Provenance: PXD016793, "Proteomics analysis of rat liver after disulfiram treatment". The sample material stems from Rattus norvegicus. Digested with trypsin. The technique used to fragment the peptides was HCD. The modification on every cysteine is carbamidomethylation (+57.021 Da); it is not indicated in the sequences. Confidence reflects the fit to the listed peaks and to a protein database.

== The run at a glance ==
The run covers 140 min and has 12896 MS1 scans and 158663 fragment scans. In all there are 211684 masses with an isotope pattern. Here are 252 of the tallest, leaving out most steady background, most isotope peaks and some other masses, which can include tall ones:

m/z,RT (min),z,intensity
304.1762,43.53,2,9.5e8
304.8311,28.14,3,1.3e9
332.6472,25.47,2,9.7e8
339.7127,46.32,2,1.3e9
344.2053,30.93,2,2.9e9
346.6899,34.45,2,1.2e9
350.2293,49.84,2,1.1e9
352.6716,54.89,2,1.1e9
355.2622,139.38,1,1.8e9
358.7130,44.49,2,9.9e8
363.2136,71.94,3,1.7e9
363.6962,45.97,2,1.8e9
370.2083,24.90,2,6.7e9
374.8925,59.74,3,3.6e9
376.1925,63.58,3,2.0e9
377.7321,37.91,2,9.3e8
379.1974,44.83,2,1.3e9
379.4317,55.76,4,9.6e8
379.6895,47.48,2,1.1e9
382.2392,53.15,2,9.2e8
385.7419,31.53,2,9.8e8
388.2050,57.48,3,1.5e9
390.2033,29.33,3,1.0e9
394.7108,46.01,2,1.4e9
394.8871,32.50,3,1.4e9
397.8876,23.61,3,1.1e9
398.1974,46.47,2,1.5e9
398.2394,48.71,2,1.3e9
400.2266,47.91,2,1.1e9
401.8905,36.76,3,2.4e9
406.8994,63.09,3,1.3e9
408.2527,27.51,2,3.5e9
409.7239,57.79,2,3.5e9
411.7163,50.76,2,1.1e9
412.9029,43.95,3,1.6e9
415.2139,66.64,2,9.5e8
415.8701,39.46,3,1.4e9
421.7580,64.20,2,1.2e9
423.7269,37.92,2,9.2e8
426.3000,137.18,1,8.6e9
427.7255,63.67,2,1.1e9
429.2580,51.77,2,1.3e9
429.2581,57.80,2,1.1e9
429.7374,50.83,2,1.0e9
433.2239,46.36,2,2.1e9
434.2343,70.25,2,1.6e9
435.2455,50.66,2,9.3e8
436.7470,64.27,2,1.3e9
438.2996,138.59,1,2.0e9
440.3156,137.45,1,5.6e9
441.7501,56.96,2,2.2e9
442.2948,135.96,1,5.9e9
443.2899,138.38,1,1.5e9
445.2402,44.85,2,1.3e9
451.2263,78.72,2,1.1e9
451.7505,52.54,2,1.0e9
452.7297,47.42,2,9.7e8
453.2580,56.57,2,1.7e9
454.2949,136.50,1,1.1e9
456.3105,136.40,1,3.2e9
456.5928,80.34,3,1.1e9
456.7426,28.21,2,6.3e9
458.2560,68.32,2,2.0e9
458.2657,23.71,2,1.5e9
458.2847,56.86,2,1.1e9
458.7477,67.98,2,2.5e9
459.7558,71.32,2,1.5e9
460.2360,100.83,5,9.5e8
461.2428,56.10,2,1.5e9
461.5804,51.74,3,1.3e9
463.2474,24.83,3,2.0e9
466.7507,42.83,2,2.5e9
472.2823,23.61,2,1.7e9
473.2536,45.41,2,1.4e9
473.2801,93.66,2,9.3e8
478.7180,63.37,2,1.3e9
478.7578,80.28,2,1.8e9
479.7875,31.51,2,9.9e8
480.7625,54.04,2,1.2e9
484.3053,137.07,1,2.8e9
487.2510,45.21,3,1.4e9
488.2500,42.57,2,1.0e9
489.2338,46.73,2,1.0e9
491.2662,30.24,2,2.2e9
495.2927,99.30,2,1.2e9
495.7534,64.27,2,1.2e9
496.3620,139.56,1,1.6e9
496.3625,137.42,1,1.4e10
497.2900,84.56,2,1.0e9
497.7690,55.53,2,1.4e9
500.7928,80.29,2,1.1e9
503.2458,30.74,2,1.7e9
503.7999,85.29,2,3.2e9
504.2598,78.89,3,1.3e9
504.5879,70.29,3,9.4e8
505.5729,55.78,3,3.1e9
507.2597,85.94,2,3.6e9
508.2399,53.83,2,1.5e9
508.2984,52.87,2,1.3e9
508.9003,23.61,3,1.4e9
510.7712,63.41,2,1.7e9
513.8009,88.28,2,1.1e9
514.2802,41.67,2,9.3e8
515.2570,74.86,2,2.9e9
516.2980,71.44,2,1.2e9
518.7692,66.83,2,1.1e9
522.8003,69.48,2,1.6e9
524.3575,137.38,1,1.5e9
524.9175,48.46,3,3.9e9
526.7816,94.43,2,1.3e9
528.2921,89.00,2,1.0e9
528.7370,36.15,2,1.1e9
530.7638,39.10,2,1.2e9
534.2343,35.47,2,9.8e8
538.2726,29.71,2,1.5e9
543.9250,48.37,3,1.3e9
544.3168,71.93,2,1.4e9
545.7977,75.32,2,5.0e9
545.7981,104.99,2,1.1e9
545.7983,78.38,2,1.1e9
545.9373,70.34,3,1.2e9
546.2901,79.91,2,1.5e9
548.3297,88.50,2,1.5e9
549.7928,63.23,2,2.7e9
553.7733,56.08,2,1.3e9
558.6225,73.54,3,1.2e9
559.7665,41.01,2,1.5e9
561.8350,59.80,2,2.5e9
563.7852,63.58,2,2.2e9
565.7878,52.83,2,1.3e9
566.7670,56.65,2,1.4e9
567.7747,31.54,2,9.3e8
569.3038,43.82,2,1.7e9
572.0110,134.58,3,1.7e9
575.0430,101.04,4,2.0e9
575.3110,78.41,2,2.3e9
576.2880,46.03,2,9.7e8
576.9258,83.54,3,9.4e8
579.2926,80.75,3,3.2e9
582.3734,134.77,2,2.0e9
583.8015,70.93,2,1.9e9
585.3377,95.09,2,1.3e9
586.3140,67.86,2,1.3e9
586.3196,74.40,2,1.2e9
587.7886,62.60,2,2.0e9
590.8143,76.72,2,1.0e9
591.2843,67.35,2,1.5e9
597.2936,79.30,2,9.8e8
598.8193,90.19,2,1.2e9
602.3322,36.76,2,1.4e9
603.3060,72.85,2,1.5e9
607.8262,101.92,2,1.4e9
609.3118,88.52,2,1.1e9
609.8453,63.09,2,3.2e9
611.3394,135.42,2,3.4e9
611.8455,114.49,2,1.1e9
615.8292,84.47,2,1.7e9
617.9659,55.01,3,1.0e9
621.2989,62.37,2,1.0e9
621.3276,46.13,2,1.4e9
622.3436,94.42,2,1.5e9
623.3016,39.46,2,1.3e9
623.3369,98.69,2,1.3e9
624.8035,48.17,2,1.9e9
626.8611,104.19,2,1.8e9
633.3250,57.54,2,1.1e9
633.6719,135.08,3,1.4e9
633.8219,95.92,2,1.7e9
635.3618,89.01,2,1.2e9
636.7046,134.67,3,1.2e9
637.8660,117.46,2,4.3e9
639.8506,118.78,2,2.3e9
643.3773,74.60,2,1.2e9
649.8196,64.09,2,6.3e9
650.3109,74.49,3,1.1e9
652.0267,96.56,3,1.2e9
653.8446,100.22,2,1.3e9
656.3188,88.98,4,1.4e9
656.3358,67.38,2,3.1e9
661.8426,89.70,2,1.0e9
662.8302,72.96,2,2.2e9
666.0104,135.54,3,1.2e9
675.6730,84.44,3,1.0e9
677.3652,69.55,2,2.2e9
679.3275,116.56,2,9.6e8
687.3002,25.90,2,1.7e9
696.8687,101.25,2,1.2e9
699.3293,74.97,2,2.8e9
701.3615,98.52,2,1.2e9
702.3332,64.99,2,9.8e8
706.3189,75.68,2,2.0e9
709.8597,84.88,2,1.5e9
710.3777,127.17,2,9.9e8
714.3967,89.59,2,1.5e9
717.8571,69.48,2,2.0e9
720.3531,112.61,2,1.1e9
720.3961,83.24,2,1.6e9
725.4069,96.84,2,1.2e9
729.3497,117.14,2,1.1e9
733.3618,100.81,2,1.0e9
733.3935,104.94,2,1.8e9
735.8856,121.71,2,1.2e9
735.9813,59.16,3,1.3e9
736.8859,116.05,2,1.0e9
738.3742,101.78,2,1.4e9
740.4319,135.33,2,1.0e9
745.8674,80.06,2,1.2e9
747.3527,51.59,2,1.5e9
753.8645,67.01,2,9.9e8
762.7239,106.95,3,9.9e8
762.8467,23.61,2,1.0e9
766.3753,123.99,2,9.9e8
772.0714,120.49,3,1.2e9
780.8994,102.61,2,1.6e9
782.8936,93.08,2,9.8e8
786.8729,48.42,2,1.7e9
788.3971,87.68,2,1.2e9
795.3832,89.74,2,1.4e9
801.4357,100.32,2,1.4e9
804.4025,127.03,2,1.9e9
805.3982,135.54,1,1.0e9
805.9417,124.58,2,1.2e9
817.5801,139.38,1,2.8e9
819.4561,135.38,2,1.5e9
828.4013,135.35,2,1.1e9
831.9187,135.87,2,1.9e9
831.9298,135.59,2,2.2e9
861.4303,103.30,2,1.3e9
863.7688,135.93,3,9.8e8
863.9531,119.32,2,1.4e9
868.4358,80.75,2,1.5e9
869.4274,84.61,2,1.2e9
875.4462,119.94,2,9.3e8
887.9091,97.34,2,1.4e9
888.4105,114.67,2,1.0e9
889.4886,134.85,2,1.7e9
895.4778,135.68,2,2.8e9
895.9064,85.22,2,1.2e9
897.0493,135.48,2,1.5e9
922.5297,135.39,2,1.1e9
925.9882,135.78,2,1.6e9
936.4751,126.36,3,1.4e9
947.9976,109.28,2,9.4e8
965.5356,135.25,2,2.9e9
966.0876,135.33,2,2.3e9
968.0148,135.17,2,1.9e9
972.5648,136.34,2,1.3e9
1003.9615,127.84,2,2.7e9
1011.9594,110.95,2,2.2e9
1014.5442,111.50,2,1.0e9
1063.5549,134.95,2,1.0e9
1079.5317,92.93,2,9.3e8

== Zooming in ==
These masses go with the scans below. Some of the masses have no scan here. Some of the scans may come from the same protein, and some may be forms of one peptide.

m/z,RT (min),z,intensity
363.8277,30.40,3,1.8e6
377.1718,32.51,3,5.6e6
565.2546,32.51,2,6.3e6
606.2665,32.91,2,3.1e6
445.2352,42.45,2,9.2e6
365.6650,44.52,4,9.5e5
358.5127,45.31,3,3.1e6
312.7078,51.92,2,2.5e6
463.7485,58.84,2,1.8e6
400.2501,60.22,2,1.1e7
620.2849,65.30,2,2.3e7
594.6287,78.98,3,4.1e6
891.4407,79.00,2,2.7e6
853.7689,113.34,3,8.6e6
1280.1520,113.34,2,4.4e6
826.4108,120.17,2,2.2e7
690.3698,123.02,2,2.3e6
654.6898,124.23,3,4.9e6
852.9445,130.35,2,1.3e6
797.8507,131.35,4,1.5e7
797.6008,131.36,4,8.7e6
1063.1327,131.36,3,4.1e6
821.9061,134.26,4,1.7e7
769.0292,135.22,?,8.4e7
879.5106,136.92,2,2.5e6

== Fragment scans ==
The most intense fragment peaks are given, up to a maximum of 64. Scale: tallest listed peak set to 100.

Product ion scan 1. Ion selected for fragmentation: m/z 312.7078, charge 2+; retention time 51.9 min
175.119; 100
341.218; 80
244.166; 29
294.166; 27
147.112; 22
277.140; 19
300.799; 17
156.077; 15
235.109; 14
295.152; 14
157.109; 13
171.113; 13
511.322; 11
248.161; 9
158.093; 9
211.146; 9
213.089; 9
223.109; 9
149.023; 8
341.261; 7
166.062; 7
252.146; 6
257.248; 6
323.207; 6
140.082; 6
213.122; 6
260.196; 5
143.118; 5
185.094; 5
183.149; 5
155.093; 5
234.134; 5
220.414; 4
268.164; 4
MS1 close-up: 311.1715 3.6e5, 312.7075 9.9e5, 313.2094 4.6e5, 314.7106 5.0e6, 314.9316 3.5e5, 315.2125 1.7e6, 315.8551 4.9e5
Candidates: unassigned

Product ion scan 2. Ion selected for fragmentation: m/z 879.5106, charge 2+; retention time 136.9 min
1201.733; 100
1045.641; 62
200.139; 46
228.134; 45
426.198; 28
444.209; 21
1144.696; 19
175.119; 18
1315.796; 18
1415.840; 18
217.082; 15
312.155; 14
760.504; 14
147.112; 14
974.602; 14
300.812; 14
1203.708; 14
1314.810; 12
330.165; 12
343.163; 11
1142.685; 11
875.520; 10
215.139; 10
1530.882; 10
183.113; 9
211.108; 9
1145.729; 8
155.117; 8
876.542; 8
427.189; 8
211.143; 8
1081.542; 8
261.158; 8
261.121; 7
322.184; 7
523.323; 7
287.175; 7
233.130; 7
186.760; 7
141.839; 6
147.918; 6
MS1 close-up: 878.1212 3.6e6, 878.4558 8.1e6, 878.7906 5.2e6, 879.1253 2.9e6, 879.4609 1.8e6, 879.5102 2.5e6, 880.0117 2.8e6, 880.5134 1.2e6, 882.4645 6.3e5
Candidates:
1) NLDTIGVAVDLVLLFR - secure
From: Ataxin-10 (Atxn10, Q9ER24)
Fragment assignments: 175.119 = y1; 200.139 = a2; 211.108 = b2-NH3; 215.139 = TI internal; 217.082 = DT internal; 228.134 = b2; 261.158 = LF internal; 312.155 = LDT-H2O internal; 322.184 = y2; 330.165 = LDT internal; 343.163 = b3; 426.198 = b4-H2O; 427.189 = b4-NH3; 444.209 = b4; 523.323 = y9++; 760.504 = y6; 875.520 = y7; 974.602 = y8; 1045.641 = y9; 1144.696 = y10; 1201.733 = y11; 1314.810 = y12; 1415.840 = y13; 1530.882 = y14

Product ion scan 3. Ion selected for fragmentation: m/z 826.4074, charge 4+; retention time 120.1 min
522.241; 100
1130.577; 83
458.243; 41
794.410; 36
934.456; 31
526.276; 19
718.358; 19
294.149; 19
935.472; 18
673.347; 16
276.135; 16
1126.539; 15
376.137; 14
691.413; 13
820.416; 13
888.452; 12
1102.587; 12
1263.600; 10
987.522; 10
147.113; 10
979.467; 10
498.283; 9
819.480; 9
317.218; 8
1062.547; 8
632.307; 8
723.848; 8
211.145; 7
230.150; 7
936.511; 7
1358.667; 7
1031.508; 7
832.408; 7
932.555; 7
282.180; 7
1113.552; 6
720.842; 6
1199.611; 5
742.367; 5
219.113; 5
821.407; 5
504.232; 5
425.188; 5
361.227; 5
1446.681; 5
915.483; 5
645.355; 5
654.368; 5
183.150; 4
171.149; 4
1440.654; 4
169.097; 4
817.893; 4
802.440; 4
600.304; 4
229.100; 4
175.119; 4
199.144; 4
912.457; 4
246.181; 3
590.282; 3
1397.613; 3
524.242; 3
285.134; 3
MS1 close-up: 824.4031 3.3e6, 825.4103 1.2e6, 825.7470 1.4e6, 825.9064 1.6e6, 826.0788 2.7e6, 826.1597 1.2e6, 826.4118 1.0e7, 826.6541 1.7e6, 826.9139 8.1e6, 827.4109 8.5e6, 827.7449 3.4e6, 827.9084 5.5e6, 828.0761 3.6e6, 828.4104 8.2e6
Candidates: none found

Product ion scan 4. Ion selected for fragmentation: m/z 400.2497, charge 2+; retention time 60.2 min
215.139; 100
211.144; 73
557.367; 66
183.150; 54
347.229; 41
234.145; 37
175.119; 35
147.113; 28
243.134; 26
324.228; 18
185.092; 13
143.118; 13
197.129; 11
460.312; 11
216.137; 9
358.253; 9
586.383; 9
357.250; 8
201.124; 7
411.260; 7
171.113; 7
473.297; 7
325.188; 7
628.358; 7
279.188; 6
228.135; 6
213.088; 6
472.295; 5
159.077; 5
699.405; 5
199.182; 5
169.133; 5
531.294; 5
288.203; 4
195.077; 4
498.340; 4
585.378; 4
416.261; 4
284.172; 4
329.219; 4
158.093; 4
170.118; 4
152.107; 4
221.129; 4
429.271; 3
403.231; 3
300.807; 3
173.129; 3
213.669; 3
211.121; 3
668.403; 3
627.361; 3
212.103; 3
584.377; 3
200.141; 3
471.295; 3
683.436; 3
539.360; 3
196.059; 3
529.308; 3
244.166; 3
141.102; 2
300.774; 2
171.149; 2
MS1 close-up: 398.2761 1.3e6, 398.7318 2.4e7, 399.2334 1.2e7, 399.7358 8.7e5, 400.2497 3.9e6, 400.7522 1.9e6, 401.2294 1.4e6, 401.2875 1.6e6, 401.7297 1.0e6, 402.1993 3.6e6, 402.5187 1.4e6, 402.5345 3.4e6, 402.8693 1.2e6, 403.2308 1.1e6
Candidates:
1) LEPIISK - secure
From: Aldehyde oxidase 1 (Aox1, Q9Z0U5)
Fragment assignments: 147.113 = y1; 173.129 = IS-CO internal; 183.150 = PI-CO internal; 201.124 = IS internal; 211.144 = PI internal; 215.139 = a2; 216.137 = y2-H2O; 234.145 = y2; 243.134 = b2; 279.188 = y5++; 324.228 = PII internal; 329.219 = y3-H2O; 347.229 = y3; 411.260 = PIIS internal; 460.312 = y4; 539.360 = y5-H2O; 557.367 = y5; 668.403 = y6-H2O

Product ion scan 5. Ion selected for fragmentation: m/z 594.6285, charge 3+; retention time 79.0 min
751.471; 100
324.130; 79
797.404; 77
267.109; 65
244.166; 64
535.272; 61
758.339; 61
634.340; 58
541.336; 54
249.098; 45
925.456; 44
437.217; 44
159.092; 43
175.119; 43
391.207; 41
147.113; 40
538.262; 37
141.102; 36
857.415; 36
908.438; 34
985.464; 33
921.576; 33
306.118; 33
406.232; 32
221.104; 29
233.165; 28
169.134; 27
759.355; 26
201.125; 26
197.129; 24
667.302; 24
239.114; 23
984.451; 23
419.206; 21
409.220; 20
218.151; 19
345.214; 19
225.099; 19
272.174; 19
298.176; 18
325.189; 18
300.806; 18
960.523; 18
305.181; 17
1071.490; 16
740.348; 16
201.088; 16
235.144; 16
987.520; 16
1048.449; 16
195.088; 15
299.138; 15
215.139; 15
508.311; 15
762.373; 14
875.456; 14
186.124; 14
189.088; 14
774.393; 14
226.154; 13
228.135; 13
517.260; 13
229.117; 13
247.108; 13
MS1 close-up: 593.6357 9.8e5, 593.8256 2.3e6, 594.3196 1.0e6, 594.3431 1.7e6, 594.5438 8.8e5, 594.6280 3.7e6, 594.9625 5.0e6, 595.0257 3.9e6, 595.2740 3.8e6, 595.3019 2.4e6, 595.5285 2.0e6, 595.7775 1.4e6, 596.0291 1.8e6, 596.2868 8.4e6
Candidates:
1) GKAEEWGVQYVETSAK - secure
From: Ras-related protein Ral-B (Ralb, P36860)
Fragment assignments: 147.113 = y1; 159.092 = imm(W); 186.124 = b2; 201.125 = y2-NH3; 218.151 = y2; 305.181 = y3; 406.232 = y4; 517.260 = y5-H2O; 535.272 = y5; 634.340 = y6; 758.339 = b7; 797.404 = y7; 857.415 = b8; 908.438 = y8-NH3; 925.456 = y8; 985.464 = b9

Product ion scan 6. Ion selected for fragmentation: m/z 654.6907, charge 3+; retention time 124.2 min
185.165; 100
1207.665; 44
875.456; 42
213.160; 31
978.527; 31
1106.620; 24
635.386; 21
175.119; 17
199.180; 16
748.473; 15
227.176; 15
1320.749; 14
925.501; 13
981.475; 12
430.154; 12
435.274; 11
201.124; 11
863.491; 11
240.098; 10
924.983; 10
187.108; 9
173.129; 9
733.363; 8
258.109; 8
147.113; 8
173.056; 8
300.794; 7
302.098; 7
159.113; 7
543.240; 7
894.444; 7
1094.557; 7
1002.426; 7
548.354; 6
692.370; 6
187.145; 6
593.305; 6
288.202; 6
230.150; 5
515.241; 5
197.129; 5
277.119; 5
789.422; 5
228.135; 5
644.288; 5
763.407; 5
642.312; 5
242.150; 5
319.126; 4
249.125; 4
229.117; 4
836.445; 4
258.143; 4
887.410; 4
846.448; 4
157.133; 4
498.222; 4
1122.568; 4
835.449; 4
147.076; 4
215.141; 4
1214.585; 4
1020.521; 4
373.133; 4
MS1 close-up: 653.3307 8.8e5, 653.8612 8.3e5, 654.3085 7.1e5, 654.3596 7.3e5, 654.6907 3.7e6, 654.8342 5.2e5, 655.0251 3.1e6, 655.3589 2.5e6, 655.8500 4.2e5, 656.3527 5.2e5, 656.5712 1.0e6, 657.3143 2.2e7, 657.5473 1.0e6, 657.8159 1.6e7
Candidates:
1) IVGDEQLTKDDISIFLR - secure
From: Ataxin-10 (Atxn10, Q9ER24)
Fragment assignments: 173.056 = GD internal; 173.129 = IS-CO internal; 175.119 = y1; 185.165 = a2; 201.124 = IS internal; 213.160 = b2; 229.117 = DI internal; 230.150 = TK internal; 240.098 = EQ-H2O internal; 242.150 = QL internal; 258.109 = EQ internal; 288.202 = y2; 302.098 = GDE internal; 373.133 = DEQ internal; 430.154 = GDEQ internal; 435.274 = y3; 548.354 = y4; 635.386 = y5; 642.312 = b6; 748.473 = y6; 789.422 = y13++; 863.491 = y7; 875.456 = y15++; 924.983 = y16++; 978.527 = y8; 1106.620 = y9; 1207.665 = y10; 1214.585 = b11; 1320.749 = y11
Probably mixed in: LTLSMAVAAEFR (2+, m/z 654.85): 215.141 = b2; 593.305 = y5; 692.370 = y6; 763.407 = y7; 894.444 = y8; 981.475 = y9; 1094.557 = y10

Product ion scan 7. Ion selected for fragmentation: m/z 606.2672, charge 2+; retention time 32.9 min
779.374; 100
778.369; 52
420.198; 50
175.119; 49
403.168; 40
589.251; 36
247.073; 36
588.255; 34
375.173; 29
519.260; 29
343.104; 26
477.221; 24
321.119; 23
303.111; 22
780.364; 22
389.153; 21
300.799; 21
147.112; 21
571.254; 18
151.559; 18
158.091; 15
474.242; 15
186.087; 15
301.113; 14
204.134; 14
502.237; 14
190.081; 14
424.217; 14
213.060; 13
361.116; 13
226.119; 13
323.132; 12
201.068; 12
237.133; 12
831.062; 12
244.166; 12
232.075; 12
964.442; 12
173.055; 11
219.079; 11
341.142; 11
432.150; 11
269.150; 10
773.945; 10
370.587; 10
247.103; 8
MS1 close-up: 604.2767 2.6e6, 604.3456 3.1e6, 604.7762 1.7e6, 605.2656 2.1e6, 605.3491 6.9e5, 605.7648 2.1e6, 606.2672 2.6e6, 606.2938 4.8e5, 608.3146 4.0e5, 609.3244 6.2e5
Candidates: no reliable match

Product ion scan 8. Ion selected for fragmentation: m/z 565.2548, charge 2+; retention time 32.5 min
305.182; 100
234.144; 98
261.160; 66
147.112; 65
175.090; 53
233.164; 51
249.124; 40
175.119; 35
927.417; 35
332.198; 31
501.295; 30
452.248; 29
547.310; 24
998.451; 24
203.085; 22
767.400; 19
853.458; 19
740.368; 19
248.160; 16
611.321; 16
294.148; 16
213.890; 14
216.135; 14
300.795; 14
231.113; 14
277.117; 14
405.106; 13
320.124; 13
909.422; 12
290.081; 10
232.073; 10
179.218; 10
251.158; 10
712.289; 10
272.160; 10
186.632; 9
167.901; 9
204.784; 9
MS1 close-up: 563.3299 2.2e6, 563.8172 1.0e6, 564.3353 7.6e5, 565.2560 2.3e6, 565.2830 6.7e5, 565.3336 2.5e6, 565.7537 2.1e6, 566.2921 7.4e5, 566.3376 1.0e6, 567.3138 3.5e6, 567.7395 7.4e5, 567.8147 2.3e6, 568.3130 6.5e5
Candidates:
1) MACEDKFTK - secure
From: Aldehyde oxidase 1 (Aox1, Q9Z0U5)
Fragment assignments: 147.112 = y1; 175.090 = a2; 203.085 = b2; 248.160 = y2; 405.106 = CED internal; 767.400 = y6; 909.422 = y7-H2O; 927.417 = y7; 998.451 = y8

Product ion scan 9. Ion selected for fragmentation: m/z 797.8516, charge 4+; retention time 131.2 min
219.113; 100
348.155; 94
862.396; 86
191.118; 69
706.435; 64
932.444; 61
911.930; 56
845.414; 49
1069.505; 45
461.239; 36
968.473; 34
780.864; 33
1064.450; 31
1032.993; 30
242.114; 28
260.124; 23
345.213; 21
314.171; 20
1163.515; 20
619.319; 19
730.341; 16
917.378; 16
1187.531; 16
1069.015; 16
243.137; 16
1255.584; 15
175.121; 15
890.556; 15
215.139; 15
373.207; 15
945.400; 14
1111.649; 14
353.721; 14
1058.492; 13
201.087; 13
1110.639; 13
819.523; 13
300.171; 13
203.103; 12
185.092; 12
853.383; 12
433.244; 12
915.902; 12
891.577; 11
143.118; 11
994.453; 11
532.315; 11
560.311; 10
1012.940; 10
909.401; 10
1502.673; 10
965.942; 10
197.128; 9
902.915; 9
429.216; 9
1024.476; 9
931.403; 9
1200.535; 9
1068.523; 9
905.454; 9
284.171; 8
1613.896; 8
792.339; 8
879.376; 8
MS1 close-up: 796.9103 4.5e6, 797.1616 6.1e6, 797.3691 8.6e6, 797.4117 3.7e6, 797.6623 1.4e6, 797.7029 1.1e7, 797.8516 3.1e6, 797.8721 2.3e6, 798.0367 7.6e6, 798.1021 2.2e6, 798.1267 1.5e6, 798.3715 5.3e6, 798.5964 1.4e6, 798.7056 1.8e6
Candidates:
1) GEGHPFEYFVYGAACSEVEIDCLTGDHK with an M+1 precursor - probable
From: Aldehyde oxidase 1 (Aox1, Q9Z0U5)
Fragment assignments: 284.171 = y2; 917.378 = b8; 931.403 = y17++; 945.400 = y8; 1012.940 = y18++; 1058.492 = y9; 1064.450 = b9; 1163.515 = b10; 1187.531 = y10; 1502.673 = y13

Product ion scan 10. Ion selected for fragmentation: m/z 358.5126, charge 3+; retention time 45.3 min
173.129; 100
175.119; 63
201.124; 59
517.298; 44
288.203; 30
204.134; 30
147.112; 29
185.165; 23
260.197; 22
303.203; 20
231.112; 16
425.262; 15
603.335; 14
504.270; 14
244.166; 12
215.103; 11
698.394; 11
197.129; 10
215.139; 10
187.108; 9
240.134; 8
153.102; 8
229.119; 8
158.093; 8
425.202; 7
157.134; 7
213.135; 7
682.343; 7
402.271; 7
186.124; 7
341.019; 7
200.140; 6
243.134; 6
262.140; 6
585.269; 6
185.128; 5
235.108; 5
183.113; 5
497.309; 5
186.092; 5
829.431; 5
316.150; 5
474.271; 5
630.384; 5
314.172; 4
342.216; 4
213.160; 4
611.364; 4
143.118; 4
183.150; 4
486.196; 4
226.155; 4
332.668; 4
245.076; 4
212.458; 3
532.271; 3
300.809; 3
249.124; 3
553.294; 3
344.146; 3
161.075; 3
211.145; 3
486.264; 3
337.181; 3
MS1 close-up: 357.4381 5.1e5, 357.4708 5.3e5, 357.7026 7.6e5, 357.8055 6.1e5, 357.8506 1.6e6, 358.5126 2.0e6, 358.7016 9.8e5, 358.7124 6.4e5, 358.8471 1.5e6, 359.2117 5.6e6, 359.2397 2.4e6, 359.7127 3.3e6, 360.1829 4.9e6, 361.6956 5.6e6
Candidates:
1) M(+15.99)PMSSVHLR - favoured
2) MPM(+15.99)SSVHLR - outside chance
Too few site-determining ions to place the modification firmly.
From: Aldehyde oxidase 1 (Aox1, Q9Z0U5)
Fragment assignments (first sequence): 158.093 = y1-NH3; 175.119 = y1; 213.135 = y3++; 288.203 = y2; 337.181 = prec-CH4SO+++; 425.262 = y3; 585.269 = b6-CH4SO; 611.364 = y5; 698.394 = y6; 829.431 = y7

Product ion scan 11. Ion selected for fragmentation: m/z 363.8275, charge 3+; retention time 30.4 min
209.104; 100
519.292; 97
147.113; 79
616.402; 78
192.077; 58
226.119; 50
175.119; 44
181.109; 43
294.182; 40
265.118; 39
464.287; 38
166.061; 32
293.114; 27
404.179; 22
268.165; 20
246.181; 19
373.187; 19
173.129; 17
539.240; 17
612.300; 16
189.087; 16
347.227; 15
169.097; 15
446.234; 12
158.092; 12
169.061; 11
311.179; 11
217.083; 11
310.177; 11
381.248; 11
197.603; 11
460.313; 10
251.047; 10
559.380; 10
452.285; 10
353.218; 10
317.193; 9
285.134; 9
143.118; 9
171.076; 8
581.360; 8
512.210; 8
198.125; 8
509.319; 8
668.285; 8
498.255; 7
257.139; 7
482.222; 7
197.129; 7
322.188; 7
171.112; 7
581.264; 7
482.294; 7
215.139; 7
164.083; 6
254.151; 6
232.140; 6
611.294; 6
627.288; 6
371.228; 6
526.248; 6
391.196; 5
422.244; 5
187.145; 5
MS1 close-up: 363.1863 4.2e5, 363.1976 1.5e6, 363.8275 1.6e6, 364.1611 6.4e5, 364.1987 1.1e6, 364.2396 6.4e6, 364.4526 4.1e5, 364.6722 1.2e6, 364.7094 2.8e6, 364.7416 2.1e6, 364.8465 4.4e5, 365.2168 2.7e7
Candidates:
1) HFHEGCFR - probable
From: Four and a half LIM domains 3 (Fhl3, A0A8I6A1C9)
Fragment assignments: 158.092 = y1-NH3; 175.119 = y1; 257.139 = a2; 285.134 = b2; 322.188 = y2; 404.179 = b3-H2O; 482.222 = y3; 539.240 = y4; 668.285 = y5

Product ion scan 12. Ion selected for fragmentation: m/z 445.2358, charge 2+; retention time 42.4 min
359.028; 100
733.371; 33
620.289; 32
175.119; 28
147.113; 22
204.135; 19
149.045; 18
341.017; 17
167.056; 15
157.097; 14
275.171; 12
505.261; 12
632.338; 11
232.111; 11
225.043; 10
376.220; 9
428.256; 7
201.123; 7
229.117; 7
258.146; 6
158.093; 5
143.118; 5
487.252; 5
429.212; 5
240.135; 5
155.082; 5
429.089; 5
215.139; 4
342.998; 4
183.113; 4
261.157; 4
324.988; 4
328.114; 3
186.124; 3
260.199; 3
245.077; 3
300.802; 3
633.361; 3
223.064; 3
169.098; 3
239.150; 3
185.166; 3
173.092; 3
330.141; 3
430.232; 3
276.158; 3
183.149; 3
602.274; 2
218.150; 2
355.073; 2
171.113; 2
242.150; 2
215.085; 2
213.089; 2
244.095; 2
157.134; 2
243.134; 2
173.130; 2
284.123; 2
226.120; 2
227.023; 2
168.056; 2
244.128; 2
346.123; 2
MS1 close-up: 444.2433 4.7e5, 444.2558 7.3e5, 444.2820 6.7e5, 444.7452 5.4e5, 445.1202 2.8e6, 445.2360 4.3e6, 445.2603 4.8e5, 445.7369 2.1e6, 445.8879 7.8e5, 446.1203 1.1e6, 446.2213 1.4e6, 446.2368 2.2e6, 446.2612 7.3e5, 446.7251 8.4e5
Candidates:
1) GVLDETAGK - secure
From: Interferon-gamma-inducible GTPase Ifggd2 protein (Irgm2, J7P1Z1)
Fragment assignments: 147.113 = y1; 157.097 = b2; 186.124 = y2-H2O; 204.135 = y2; 244.128 = y5-H2O++; 258.146 = y3-NH3; 275.171 = y3; 328.114 = DET-H2O internal; 346.123 = DET internal; 376.220 = y4; 487.252 = y5-H2O; 505.261 = y5; 602.274 = y6-H2O; 620.289 = y6; 733.371 = y7

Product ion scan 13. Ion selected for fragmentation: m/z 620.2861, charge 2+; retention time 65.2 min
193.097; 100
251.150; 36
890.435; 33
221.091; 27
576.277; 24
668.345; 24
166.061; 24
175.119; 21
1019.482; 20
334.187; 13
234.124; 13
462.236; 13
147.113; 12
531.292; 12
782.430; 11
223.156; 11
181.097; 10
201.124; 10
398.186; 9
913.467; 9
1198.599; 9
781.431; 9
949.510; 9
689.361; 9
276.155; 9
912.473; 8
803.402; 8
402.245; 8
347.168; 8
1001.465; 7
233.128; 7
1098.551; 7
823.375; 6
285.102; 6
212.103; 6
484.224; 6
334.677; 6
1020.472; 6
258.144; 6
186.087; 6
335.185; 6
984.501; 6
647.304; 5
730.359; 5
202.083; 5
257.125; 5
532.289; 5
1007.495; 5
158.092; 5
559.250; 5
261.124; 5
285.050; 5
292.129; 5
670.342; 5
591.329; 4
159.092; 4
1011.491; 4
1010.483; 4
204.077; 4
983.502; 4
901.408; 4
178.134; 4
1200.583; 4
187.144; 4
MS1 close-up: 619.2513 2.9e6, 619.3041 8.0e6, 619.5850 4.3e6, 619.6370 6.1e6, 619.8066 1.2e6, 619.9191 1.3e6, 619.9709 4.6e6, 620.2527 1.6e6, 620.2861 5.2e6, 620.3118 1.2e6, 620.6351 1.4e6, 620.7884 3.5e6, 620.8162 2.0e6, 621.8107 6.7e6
Candidates:
1) GYESNINWEK - secure
From: Aldehyde oxidase 1 (Aox1, Q9Z0U5)
Fragment assignments: 147.113 = y1; 159.092 = imm(W); 193.097 = a2; 202.083 = SN internal; 221.091 = b2; 258.144 = y2-H2O; 276.155 = y2; 462.236 = y3; 559.250 = y4-NH3; 576.277 = y4; 689.361 = y5; 803.402 = y6; 890.435 = y7; 1001.465 = y8-H2O; 1019.482 = y8
Probably mixed in: IHM(+15.99)PYTNAMIHEVQR (3+, m/z 619.30): 175.119 = y1; 251.150 = b2; 398.186 = b3; 402.245 = y3; 531.292 = y4; 668.345 = y5; 781.431 = y6; 912.473 = y7; 983.502 = y8; 1198.599 = y10

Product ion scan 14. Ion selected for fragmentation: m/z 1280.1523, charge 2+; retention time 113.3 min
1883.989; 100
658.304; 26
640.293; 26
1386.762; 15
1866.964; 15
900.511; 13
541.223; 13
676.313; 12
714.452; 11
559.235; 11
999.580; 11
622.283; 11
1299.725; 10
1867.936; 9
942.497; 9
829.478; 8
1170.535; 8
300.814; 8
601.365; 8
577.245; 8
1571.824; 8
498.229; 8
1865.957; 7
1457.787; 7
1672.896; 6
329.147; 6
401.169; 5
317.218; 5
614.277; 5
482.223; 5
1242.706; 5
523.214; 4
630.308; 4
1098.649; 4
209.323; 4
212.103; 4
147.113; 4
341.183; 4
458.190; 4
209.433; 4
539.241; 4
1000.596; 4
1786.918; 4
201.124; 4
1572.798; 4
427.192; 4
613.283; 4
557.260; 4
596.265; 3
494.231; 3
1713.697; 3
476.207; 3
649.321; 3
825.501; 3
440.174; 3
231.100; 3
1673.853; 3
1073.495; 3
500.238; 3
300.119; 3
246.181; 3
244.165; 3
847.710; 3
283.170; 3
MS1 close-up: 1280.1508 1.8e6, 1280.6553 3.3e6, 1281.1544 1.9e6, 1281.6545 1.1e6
Candidates:
1) GTSTETVPNTNASGGSVVADLNGLAVK - secure
From: Aldehyde oxidase 1 (Aox1, Q9Z0U5)
Fragment assignments: 147.113 = y1; 201.124 = TV internal; 212.103 = PN internal; 246.181 = y2; 317.218 = y3; 329.147 = b4-H2O; 427.192 = PNTN internal; 458.190 = b5-H2O; 498.229 = PNTNA internal; 559.235 = b6-H2O; 577.245 = b6; 601.365 = y6; 658.304 = b7-H2O; 676.313 = b7; 714.452 = y7; 829.478 = y8; 900.511 = y9; 942.497 = y20++; 999.580 = y10; 1098.649 = y11; 1242.706 = y13; 1299.725 = y14; 1386.762 = y15; 1457.787 = y16; 1571.824 = y17; 1672.896 = y18; 1786.918 = y19; 1865.957 = y20-H2O; 1866.964 = y20-NH3; 1883.989 = y20

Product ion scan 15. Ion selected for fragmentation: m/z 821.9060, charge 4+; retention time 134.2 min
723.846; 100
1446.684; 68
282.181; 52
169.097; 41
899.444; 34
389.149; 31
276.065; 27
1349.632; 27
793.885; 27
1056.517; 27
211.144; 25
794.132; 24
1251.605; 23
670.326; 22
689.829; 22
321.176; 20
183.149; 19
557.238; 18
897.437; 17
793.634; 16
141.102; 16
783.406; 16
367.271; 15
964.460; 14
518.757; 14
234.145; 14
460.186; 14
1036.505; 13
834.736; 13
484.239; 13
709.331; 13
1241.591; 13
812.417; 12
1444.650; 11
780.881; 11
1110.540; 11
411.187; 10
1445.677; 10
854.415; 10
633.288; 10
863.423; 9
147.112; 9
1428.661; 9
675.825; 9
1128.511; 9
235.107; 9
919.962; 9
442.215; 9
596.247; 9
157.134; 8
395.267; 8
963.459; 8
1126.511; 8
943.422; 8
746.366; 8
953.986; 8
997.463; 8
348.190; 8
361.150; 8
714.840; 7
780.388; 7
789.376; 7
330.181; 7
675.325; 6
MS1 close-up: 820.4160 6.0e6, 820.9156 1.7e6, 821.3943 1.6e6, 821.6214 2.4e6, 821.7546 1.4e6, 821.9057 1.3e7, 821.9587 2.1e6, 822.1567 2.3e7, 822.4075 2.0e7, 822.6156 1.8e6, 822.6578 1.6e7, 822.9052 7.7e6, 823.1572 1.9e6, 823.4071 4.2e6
Candidates:
1) IPAICDIPTEMHISFLPPSEHSNTLYSSK - secure
From: Aldehyde oxidase 1 (Aox1, Q9Z0U5)
Fragment assignments: 141.102 = PA-CO internal; 147.112 = y1; 169.097 = PA internal; 183.149 = a2; 211.144 = b2; 234.145 = y2; 235.107 = SF internal; 276.065 = CD internal; 282.181 = b3; 321.176 = y3; 330.181 = ISF-H2O internal; 348.190 = ISF internal; 367.271 = a4; 389.149 = ICD internal; 395.267 = b4; 411.187 = PPSE internal; 442.215 = PAIC internal; 460.186 = AICD internal; 484.239 = y4; 518.757 = y9++; 557.238 = PAICD internal; 596.247 = PTEMH internal; 670.326 = b6; 675.325 = y12++; 675.825 = y12++ M+1; 689.829 = b12++; 709.331 = PTEMHI internal; 714.840 = y13-H2O++; 723.846 = y13++; 746.366 = b13++; 780.388 = y14++; 780.881 = b14-H2O++; 783.406 = b7; 793.634 = y28++++; 793.885 = y28++++ M+1; 794.132 = y28++++ M+2; 812.417 = y7; 834.736 = y22+++; 854.415 = b15-H2O++; 863.423 = b15++; 897.437 = y16++; 899.444 = y8; 919.962 = b16++; 953.986 = y17++; 1036.505 = y9; 1110.540 = b10; 1241.591 = b11; 1251.605 = y22++; 1349.632 = y12; 1428.661 = y13-H2O; 1445.677 = y25++; 1446.684 = y13

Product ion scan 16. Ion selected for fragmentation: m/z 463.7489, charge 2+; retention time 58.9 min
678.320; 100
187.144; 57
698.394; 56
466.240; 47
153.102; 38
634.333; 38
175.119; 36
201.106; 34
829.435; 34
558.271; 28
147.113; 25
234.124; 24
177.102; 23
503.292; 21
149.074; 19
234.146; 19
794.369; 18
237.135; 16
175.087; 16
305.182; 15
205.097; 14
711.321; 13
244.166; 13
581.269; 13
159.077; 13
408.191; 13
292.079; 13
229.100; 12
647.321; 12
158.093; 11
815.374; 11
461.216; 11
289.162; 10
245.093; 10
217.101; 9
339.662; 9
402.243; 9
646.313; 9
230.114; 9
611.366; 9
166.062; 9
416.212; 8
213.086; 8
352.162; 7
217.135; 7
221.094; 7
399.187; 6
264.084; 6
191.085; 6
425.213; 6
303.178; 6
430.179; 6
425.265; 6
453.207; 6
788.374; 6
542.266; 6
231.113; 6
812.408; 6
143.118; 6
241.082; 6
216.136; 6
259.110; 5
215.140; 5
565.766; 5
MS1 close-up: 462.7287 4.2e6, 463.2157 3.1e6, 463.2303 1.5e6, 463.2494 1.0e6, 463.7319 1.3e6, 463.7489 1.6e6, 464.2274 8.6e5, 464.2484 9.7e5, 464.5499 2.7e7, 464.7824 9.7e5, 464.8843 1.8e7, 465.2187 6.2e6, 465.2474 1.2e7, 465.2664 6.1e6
Candidates:
1) PMSSVHLR - secure
From: Aldehyde oxidase 1 (Aox1, Q9Z0U5)
Fragment assignments: 158.093 = y1-NH3; 175.119 = y1; 201.106 = a2; 229.100 = b2; 425.265 = y3; 611.366 = y5; 698.394 = y6; 812.408 = y7-NH3; 829.435 = y7

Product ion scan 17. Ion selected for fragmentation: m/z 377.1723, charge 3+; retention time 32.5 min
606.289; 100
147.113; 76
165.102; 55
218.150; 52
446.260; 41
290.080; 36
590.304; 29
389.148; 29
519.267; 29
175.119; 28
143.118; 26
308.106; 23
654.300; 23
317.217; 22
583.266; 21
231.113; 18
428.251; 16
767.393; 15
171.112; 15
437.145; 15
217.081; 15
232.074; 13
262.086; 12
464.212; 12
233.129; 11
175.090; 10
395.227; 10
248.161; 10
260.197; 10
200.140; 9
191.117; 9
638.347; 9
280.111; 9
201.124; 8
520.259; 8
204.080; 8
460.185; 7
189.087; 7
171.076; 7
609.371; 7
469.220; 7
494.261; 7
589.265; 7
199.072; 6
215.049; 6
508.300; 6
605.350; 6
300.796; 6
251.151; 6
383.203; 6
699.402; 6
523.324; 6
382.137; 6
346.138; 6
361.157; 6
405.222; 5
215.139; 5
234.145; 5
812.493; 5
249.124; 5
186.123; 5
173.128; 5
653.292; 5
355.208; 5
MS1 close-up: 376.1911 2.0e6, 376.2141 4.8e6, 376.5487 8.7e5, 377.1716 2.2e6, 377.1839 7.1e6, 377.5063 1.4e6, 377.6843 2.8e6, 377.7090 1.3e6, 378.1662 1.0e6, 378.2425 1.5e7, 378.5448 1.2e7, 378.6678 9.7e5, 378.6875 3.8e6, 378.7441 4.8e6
Same neutral mass as scan 8, in a different charge state and at about the same time. Recurring here: scan 8's y1, y2 and y6.
Candidates:
1) MACEDKFTK - probable
From: Aldehyde oxidase 1 (Aox1, Q9Z0U5)
Fragment assignments: 147.113 = y1; 175.090 = a2; 248.161 = y2; 395.227 = y3; 464.212 = y7++; 523.324 = y4; 638.347 = y5; 767.393 = y6

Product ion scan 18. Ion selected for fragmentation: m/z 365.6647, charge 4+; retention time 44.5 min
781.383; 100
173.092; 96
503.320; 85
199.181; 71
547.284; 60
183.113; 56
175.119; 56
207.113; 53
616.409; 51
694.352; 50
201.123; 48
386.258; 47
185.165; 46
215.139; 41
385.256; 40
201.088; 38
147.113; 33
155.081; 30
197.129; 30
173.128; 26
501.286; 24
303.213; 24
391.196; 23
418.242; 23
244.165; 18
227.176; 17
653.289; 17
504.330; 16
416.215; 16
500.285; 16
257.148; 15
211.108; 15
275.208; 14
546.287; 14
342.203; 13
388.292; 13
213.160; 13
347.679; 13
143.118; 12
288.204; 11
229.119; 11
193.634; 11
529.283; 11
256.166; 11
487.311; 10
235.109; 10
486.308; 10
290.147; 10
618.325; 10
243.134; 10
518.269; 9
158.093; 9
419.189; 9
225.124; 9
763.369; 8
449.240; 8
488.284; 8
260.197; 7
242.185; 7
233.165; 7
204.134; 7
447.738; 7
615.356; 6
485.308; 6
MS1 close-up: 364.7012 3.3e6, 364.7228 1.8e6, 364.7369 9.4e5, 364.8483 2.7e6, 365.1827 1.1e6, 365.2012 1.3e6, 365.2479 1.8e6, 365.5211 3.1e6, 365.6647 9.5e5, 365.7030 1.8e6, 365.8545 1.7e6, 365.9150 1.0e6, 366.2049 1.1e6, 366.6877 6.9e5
Candidates:
1) VPCCFYSPHHR - probable
From: Interferon-gamma-inducible GTPase Ifggd2 protein (Irgm2, J7P1Z1)
Fragment assignments: 158.093 = y1-NH3; 175.119 = y1; 197.129 = b2; 225.124 = y3++; 449.240 = y3; 546.287 = y4

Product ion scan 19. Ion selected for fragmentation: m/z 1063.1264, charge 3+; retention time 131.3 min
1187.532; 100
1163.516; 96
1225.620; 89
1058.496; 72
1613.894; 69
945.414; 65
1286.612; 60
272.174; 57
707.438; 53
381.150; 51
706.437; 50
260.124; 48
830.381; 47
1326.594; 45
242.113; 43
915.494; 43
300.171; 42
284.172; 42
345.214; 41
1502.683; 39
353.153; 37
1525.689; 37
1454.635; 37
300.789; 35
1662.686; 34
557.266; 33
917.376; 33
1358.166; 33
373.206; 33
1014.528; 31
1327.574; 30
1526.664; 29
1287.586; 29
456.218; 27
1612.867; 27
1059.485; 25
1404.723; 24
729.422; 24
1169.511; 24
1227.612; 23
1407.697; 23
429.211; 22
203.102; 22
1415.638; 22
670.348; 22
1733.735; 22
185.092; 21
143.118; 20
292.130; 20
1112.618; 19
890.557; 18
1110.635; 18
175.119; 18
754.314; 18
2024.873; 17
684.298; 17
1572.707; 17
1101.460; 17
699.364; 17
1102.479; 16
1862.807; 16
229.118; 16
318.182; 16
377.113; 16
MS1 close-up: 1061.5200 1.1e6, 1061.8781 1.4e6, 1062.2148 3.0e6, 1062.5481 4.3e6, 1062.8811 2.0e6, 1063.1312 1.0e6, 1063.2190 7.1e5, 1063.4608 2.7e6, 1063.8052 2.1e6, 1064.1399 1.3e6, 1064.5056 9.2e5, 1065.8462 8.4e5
Candidates:
1) GEGHPFEYFVYGAACSEVEIDCLTGDHK - secure
From: Aldehyde oxidase 1 (Aox1, Q9Z0U5)
Fragment assignments: 229.118 = EV internal; 284.172 = y2; 292.130 = YGA internal; 353.153 = a4; 377.113 = CSE internal; 381.150 = b4; 456.218 = y4; 557.266 = y5; 670.348 = y6; 684.298 = PFEYF internal; 754.314 = b7; 830.381 = y7; 917.376 = b8; 945.414 = y8; 1058.496 = y9; 1163.516 = b10; 1169.511 = y10-H2O; 1187.532 = y10; 1286.612 = y11; 1326.594 = b11; 1415.638 = y12; 1454.635 = b13; 1502.683 = y13; 1525.689 = b14; 1662.686 = y14; 1733.735 = y15; 2024.873 = y18
Probably mixed in: TTGIVMDSGDGVTHTVPIYEGYALPHAILR (3+, m/z 1061.88): 175.119 = y1; 203.102 = b2; 260.124 = b3; 373.206 = b4; 706.437 = y6; 890.557 = y8; 1110.635 = y10

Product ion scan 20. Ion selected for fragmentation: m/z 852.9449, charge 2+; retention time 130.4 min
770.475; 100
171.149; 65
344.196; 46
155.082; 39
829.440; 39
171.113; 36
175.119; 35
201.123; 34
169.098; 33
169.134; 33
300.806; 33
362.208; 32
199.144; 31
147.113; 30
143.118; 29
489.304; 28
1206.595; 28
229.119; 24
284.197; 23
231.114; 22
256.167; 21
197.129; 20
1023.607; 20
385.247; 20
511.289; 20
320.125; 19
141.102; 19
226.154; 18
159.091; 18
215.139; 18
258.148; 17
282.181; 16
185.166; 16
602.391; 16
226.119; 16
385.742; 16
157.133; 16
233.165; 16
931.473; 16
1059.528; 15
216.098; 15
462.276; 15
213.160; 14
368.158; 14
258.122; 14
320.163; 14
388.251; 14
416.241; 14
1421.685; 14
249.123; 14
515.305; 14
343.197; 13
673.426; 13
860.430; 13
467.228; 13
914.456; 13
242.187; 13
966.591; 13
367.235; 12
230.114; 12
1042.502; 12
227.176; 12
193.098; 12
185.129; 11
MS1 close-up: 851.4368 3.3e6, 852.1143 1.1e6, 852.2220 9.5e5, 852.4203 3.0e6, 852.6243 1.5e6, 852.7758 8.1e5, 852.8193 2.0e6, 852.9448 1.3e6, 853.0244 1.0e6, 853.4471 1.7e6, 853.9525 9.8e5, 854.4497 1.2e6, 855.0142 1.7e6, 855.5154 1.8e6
Candidates:
1) AVLSQFQADLENLEK - secure
From: Polyunsaturated fatty acid lipoxygenase ALOX12 (Alox12, F1LQ70)
Fragment assignments: 143.118 = a2; 147.113 = y1; 171.113 = b2; 258.148 = y2-H2O; 284.197 = b3; 860.430 = y7; 914.456 = y8-NH3; 931.473 = y8; 1042.502 = y9-NH3; 1059.528 = y9; 1206.595 = y10; 1421.685 = y12

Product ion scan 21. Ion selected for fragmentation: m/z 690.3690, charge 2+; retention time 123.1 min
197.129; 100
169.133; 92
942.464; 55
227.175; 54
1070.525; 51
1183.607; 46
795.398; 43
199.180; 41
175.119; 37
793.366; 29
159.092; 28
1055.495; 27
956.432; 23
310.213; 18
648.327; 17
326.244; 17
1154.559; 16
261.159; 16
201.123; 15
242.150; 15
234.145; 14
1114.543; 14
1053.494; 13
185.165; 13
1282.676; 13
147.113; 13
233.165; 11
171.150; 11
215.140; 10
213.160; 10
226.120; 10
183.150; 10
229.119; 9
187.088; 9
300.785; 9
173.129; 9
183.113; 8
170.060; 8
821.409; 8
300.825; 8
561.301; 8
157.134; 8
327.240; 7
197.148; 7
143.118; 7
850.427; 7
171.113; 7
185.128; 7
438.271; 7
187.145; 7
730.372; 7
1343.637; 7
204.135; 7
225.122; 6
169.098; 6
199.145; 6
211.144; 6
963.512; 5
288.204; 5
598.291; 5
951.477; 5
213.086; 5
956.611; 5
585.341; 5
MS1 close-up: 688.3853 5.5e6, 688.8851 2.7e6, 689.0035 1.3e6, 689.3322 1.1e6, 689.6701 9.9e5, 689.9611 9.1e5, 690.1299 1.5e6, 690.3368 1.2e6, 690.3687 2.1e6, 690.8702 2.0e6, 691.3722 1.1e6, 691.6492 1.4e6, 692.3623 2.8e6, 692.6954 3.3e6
Candidates:
1) PVIQFFSTGLDR - secure
From: Interferon-gamma-inducible GTPase Ifggd2 protein (Irgm2, J7P1Z1)
Fragment assignments: 143.118 = GL-CO internal; 169.133 = a2; 171.113 = GL internal; 175.119 = y1; 185.165 = VI-CO internal; 197.129 = b2; 201.123 = LD-CO internal; 213.160 = VI internal; 229.119 = LD internal; 242.150 = IQ internal; 310.213 = b3; 438.271 = b4; 561.301 = y5; 585.341 = b5; 648.327 = y6; 795.398 = y7; 942.464 = y8; 1053.494 = y9-NH3; 1070.525 = y9; 1183.607 = y10; 1282.676 = y11

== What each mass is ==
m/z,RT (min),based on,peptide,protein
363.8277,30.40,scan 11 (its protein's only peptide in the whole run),HFHEGCFR,Fhl3 (rests on one peptide)
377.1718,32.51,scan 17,MACEDKFTK,Aox1
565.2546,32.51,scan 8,MACEDKFTK,Aox1
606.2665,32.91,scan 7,unlabelled,-
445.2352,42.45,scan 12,GVLDETAGK,Irgm2
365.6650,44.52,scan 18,VPCCFYSPHHR,Irgm2
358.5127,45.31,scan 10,M(+15.99)PMSSVHLR (site uncertain),Aox1
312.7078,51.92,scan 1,unlabelled,-
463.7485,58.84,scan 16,PMSSVHLR,Aox1
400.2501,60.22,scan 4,LEPIISK,Aox1
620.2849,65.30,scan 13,GYESNINWEK,Aox1
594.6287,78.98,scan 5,GKAEEWGVQYVETSAK,Ralb
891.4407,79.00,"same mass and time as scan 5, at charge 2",GKAEEWGVQYVETSAK,Ralb
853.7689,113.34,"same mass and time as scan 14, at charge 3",GTSTETVPNTNASGGSVVADLNGLAVK,Aox1
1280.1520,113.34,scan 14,GTSTETVPNTNASGGSVVADLNGLAVK,Aox1
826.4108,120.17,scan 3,unlabelled,-
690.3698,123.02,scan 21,PVIQFFSTGLDR,Irgm2
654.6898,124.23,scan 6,IVGDEQLTKDDISIFLR,Atxn10
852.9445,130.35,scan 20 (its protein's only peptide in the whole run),AVLSQFQADLENLEK,Alox12 (rests on one peptide)
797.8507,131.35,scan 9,GEGHPFEYFVYGAACSEVEIDCLTGDHK with an M+1 precursor,Aox1
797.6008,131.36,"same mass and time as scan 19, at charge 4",GEGHPFEYFVYGAACSEVEIDCLTGDHK,Aox1
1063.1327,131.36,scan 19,GEGHPFEYFVYGAACSEVEIDCLTGDHK,Aox1
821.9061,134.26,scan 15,IPAICDIPTEMHISFLPPSEHSNTLYSSK,Aox1
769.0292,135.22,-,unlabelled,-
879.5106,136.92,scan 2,NLDTIGVAVDLVLLFR,Atxn10

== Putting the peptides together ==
- Scans 2 and 6: 2 peptides of Ataxin-10 (Atxn10, Q9ER24). These scans cover residues 104-119 and 254-270 of its 475 residues.
- Scans 4, 8, 9, 10, 13, 14, 15, 16, 17 and 19: 8 peptides of Aldehyde oxidase 1 (Aox1, Q9Z0U5). These scans cover residues 1060-1095, 1105-1111, 1139-1176, 1233-1261 and 1308-1316 of its 1333 residues.
- Scans 12, 18 and 21: 3 peptides of Interferon-gamma-inducible GTPase Ifggd2 protein (Irgm2, J7P1Z1). These scans cover residues 345-367 and 373-381 of its 400 residues.